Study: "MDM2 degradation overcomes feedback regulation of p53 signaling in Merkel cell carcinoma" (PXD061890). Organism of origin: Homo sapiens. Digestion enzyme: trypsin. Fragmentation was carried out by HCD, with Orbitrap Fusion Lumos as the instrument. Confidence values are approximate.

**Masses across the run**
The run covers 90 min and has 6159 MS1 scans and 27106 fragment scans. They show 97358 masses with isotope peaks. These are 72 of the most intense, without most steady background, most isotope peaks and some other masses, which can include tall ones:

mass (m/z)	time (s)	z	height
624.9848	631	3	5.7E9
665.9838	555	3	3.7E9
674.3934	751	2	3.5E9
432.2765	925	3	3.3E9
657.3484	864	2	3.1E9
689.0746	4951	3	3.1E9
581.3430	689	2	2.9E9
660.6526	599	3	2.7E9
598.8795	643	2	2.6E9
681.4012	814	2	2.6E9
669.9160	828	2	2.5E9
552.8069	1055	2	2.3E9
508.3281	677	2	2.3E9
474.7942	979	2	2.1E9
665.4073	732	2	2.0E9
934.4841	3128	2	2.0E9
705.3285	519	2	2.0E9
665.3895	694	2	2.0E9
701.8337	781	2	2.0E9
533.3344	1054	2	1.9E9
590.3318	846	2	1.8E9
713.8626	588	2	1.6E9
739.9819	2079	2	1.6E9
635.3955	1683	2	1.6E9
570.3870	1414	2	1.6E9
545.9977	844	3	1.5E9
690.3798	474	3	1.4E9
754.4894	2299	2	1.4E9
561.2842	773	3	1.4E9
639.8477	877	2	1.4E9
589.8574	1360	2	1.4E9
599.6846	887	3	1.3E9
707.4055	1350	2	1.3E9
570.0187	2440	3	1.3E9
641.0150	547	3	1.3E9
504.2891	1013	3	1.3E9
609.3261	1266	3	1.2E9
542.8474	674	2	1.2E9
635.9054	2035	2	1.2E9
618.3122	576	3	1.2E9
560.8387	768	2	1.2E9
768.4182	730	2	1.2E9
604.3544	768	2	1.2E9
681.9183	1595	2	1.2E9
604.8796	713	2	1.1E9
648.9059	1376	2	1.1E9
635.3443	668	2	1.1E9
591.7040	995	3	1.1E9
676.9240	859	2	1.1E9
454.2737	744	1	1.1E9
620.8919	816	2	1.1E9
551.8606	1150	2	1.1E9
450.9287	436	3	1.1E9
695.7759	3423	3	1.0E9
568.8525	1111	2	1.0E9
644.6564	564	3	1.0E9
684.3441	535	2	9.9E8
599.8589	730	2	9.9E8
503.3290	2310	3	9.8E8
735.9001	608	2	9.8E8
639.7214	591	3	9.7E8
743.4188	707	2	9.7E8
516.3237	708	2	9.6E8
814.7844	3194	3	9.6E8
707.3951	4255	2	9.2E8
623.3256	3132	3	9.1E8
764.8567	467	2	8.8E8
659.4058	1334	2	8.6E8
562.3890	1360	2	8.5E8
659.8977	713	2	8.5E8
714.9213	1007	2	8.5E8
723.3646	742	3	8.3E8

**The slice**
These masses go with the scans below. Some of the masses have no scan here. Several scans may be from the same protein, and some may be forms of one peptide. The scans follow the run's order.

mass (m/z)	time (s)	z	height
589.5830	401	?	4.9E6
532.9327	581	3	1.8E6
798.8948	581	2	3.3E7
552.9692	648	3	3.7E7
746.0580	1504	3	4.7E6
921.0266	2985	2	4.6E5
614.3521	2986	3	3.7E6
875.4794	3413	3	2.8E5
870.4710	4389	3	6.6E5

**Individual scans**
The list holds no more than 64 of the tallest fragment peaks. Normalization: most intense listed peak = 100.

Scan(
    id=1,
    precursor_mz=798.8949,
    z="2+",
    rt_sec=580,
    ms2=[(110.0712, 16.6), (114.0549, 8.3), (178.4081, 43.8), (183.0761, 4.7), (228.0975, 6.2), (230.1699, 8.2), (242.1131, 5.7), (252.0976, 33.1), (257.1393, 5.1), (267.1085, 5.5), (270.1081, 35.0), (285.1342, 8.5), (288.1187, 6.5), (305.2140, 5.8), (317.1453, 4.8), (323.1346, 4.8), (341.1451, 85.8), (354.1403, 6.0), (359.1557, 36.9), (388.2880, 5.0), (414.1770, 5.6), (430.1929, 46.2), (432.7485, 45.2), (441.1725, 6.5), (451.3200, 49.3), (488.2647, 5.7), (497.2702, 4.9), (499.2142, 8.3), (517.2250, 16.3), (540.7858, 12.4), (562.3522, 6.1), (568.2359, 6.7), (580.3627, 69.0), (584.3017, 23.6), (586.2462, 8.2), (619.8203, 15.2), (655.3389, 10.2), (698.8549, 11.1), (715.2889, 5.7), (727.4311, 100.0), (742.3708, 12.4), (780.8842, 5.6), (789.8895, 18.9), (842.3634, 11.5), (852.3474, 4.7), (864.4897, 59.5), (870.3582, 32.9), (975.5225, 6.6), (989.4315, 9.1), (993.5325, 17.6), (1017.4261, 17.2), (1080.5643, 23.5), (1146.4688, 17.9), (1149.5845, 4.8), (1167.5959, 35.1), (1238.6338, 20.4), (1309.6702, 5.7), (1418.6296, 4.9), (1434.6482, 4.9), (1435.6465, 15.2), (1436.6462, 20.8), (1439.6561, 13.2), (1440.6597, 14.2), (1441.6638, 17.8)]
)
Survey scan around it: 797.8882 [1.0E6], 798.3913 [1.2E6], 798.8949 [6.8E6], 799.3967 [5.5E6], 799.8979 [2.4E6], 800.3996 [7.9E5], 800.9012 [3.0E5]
Peaks accounted for: 451.3200 = y1 +K(tmtpro); 580.3627 = y2 +E; 727.4311 = y3 +F; 864.4897 = y4 +H; 993.5325 = y5 +E; 1080.5643 = y6 +S; 540.7858 = y6²⁺; 1167.5959 = y7 +S; 584.3017 = y7²⁺; 1238.6338 = y8 +A; 619.8203 = y8²⁺; 1309.6702 = y9 +A; 655.3389 = y9²⁺; 698.8549 = y10²⁺ +S; 742.3708 = y11²⁺ +S; 114.0549 = b1 +(ac)-A; 288.1187 = b3 +SS; 359.1557 = b4 +A; 430.1929 = b5 +A; 517.2250 = b6 +S; 870.3582 = b9 +SEH; 1017.4261 = b10 +F; 1146.4688 = b11 +E; 562.3522 = y2-H2O; 975.5225 = y5-H2O; 1149.5845 = y7-H2O; 183.0761 = b2-H2O; 270.1081 = b3-H2O; 341.1451 = b4-H2O; 499.2142 = b6-H2O; 586.2462 = b7-H2O; 715.2889 = b8-H2O; 852.3474 = b9-H2O; 842.3634 = a9; 989.4315 = a10; 789.8895 = p-H2O²⁺; 257.1393 = int HF-CO; 267.1085 = int EH; 285.1342 = int HF; 317.1453 = int SSAA; 354.1403 = int SEH; 414.1770 = int EHF; 441.1725 = int SSEH; 110.0712 = Imm-H; 305.2140 = tag ion
Assignment: (ac)-ASSAASSEHFEK(tmtpro)
Assignment confidence: 0.99

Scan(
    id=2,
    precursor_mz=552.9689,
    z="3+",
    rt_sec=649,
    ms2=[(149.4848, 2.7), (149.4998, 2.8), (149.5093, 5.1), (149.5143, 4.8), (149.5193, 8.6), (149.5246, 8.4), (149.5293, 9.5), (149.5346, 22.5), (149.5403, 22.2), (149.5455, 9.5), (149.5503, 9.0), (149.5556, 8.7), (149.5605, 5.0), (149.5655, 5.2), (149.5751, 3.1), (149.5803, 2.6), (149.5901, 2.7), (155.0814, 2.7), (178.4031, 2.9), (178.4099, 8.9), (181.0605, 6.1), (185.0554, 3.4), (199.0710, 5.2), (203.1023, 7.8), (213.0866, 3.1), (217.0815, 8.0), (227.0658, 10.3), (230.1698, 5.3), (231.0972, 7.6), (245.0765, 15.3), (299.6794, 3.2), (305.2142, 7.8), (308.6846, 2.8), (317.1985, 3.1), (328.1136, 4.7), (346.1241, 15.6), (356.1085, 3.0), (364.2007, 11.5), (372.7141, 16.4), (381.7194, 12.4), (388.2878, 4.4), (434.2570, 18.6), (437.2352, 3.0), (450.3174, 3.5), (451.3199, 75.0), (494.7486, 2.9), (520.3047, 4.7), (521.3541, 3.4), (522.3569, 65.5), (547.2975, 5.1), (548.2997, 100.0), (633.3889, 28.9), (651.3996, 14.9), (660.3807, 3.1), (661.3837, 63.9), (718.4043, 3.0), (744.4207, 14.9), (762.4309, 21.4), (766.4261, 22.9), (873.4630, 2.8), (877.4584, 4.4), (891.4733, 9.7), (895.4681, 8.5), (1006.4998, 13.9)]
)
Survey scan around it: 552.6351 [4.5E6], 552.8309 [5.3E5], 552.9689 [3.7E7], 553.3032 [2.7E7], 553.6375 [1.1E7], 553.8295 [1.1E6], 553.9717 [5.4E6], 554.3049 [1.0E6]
Peaks accounted for: 451.3199 = y1 +K(tmtpro); 522.3569 = y2 +A; 651.3996 = y3 +E; 766.4261 = y4 +D; 895.4681 = y5 +E; 434.2570 = b1 +(tmtpro)-E; 548.2997 = b2 +N; 661.3837 = b3 +I; 762.4309 = b4 +T; 891.4733 = b5 +E; 1006.4998 = b6 +D; 317.1985 = y3-H2O²⁺; 877.4584 = y5-H2O; 744.4207 = b4-H2O; 873.4630 = b5-H2O; 520.3047 = a2; 633.3889 = a3; 547.2975 = p-NH3³⁺; 203.1023 = int TE-CO; 213.0866 = int TE-H2O; 217.0815 = int ED-CO; 227.0658 = int ED-H2O; 231.0972 = int TE; 245.0765 = int ED; 328.1136 = int TED-H2O; 346.1241 = int TED; 305.2142 = tag ion
Assignment: (tmtpro)-ENITEDEAK(tmtpro)
Assignment confidence: 0.99

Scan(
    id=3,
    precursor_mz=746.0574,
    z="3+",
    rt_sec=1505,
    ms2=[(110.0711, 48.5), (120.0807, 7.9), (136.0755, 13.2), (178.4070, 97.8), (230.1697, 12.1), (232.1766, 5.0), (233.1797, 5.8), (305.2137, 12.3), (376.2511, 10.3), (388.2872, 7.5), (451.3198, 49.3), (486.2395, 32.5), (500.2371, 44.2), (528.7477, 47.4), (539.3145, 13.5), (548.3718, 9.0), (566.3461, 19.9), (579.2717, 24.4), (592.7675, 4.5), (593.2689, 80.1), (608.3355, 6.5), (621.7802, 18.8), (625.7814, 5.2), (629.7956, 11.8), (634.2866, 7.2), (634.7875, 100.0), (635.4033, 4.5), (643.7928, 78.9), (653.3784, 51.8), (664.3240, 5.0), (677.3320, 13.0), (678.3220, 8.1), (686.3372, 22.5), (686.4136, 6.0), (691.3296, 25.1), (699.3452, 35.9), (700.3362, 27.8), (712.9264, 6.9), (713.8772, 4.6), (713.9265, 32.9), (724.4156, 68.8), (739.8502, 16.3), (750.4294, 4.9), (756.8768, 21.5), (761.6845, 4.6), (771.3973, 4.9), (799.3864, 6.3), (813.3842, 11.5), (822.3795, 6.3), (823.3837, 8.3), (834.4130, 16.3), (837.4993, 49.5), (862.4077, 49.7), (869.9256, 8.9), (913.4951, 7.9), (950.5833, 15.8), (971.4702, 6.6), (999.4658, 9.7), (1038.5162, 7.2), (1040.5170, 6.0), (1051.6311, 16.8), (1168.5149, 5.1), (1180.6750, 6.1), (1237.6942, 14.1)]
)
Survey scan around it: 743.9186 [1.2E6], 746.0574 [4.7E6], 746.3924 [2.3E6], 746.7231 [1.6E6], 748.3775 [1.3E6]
Peaks accounted for: 451.3198 = y1 +K(tmtpro); 566.3461 = y2 +D; 653.3784 = y3 +S; 724.4156 = y4 +A; 837.4993 = y5 +L; 950.5833 = y6 +L; 1051.6311 = y7 +T; 1180.6750 = y8 +E; 1237.6942 = y9 +G; 376.2511 = b1 +(tmtpro)-A; 539.3145 = b2 +Y; 699.3452 = b3 +C(cam); 862.4077 = b4 +Y; 999.4658 = b5 +H; 500.2371 = b5²⁺; 528.7477 = b6²⁺ +G; 593.2689 = b7²⁺ +E; 643.7928 = b8²⁺ +T; 700.3362 = b9²⁺ +L; 756.8768 = b10²⁺ +L; 634.7875 = b8-H2O²⁺; 691.3296 = b9-H2O²⁺; 834.4130 = a4; 971.4702 = a5; 110.0711 = Imm-H; 136.0755 = Imm-Y; 305.2137 = tag ion
Assignment: (tmtpro)-AYC(cam)YHGETLLASDK(tmtpro)
Assignment confidence: 0.99

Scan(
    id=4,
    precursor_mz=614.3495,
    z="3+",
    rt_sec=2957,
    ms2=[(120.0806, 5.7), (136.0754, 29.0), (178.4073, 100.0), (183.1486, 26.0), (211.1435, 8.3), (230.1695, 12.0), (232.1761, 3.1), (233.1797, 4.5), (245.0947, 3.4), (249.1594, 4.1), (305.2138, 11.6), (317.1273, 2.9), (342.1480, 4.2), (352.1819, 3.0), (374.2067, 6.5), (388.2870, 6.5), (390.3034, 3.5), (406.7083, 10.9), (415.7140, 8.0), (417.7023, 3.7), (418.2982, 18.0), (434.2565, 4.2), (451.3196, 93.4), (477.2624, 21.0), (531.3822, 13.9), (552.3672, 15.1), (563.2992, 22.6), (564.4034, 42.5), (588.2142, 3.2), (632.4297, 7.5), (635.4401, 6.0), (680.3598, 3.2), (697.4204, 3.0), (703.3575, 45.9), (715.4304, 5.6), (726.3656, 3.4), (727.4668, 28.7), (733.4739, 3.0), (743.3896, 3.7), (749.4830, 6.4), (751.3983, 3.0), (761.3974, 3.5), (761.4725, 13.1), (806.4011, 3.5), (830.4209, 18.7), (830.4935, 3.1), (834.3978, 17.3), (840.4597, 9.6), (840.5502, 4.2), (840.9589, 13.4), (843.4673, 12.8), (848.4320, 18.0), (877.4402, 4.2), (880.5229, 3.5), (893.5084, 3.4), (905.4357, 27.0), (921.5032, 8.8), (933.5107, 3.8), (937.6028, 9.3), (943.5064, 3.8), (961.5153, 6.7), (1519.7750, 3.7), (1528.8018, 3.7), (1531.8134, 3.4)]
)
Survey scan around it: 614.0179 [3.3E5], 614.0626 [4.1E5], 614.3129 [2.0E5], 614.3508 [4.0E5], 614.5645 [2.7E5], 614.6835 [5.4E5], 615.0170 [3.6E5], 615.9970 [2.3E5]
Peaks accounted for: 451.3196 = y1 +K(tmtpro); 564.4034 = y2 +I; 635.4401 = y3 +A; 749.4830 = y4 +N; 880.5229 = y5 +M; 434.2565 = b1 +(tmtpro)-E; 563.2992 = b2 +E; 761.3974 = b4 +PT; 848.4320 = b5 +S; 961.5153 = b6 +I; 743.3896 = b4-H2O; 830.4209 = b5-H2O; 943.5064 = b6-H2O; 317.1273 = int MNA; 305.2138 = tag ion
Assignment: (tmtpro)-EEPTSIMNAIK(tmtpro)
Assignment confidence: 0.99

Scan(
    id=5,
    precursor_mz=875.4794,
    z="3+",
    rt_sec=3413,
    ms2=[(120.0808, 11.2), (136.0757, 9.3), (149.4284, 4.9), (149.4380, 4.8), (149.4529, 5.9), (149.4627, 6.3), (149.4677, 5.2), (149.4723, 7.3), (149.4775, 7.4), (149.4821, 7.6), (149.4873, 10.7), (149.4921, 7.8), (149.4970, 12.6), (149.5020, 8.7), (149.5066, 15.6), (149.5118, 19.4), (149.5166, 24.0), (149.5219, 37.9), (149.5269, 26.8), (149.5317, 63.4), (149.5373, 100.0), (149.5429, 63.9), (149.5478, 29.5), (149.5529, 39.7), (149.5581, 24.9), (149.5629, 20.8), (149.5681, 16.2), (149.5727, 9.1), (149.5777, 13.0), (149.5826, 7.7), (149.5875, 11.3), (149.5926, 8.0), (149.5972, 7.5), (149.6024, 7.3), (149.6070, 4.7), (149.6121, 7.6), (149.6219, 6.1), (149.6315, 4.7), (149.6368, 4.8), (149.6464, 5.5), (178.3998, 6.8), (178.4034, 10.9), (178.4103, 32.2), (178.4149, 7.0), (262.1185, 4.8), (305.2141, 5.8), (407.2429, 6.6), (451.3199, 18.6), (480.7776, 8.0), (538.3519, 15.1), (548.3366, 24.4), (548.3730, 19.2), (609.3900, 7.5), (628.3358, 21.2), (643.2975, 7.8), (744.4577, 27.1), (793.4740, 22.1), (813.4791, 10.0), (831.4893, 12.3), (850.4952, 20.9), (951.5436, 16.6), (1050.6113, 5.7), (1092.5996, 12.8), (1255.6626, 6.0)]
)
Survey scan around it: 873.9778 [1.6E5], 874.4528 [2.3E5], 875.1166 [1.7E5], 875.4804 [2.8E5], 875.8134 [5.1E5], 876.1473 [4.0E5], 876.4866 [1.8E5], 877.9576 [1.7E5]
Peaks accounted for: 451.3199 = y1 +K(tmtpro); 538.3519 = y2 +S; 609.3900 = y3 +A; 793.4740 = y5 +PS; 850.4952 = y6 +G; 951.5436 = y7 +T; 1050.6113 = y8 +V; 548.3366 = b3 +(tmtpro)-ATA; 744.4577 = b5 +PV; 831.4893 = b6 +S; 1092.5996 = b8 +FN; 1255.6626 = b9 +Y; 813.4791 = b6-H2O; 120.0808 = Imm-F; 136.0757 = Imm-Y; 305.2141 = tag ion
Assignment: (tmtpro)-ATAPVSFNYYGVVTGPSASK(tmtpro)
Assignment confidence: 0.99

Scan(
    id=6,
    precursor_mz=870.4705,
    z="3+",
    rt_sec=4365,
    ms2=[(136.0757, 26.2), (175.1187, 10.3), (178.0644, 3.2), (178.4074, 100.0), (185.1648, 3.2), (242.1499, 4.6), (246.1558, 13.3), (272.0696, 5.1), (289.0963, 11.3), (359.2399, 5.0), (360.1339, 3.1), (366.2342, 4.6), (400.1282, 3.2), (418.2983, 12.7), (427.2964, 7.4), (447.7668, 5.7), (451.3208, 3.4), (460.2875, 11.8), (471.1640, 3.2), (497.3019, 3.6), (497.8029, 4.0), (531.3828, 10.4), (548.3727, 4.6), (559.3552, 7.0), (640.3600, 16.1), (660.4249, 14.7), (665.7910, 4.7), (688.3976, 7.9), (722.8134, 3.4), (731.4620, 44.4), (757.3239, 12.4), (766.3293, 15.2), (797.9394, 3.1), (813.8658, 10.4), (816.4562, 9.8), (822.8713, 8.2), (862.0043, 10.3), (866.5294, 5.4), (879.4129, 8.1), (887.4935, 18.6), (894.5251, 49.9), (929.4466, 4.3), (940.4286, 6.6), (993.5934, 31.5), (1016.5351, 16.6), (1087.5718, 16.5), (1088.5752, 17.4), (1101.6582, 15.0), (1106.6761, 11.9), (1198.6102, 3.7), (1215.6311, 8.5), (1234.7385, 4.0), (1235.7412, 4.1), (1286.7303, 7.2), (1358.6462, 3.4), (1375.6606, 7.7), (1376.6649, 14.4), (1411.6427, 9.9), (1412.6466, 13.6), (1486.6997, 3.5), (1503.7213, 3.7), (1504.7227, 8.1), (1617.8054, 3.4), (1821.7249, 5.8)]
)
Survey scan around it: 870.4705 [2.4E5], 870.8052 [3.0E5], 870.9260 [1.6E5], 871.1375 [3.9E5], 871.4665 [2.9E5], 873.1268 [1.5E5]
Peaks accounted for: 175.1187 = y1 +R; 246.1558 = y2 +A; 359.2399 = y3 +I; 460.2875 = y4 +T; 559.3552 = y5 +V; 688.3976 = y6 +E; 816.4562 = y7 +Q; 887.4935 = y8 +A; 1016.5351 = y9 +E; 1087.5718 = y10 +A; 1215.6311 = y11 +Q; 1375.6606 = y12 +C(cam); 1503.7213 = y13 +Q; 418.2983 = b1 +(tmtpro)-L; 531.3828 = b2 +I; 660.4249 = b3 +E; 731.4620 = b4 +A; 894.5251 = b5 +Y; 993.5934 = b6 +V; 1106.6761 = b7 +I; 1234.7385 = b8 +Q; 1198.6102 = y11-NH3; 1358.6462 = y12-NH3; 1486.6997 = y13-NH3; 866.5294 = a5; 242.1499 = int IQ; 289.0963 = int QC(cam); 360.1339 = int C(cam)QA; 136.0757 = Imm-Y; 1088.5752 = y10 isotope; 1235.7412 = b8 isotope
Assignment: (tmtpro)-LIEAYVIQC(cam)QAEAQEVTIAR
Assignment confidence: 0.99

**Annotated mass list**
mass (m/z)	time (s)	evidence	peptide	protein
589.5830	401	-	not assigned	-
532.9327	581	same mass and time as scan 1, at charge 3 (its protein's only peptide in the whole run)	(ac)-ASSAASSEHFEK(tmtpro)	VTI1B (rests on one peptide)
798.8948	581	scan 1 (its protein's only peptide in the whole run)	(ac)-ASSAASSEHFEK(tmtpro)	VTI1B (rests on one peptide)
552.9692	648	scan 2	(tmtpro)-ENITEDEAK(tmtpro)	BROX
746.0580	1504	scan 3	(tmtpro)-AYC(cam)YHGETLLASDK(tmtpro)	BROX
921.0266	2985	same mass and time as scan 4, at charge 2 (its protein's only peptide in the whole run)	(tmtpro)-EEPTSIMNAIK(tmtpro)	PWWP2A (rests on one peptide)
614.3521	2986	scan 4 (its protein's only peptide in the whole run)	(tmtpro)-EEPTSIMNAIK(tmtpro)	PWWP2A (rests on one peptide)
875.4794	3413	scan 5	(tmtpro)-ATAPVSFNYYGVVTGPSASK(tmtpro)	BROX
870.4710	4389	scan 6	(tmtpro)-LIEAYVIQC(cam)QAEAQEVTIAR	BROX

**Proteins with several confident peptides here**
- Scans 2, 3, 5 and 6: 4 peptides of BRO1 domain-containing protein BROX (BROX, Q5VW32). These scans cover residues 12-31, 133-141, 179-198 and 253-266 of its 411 residues.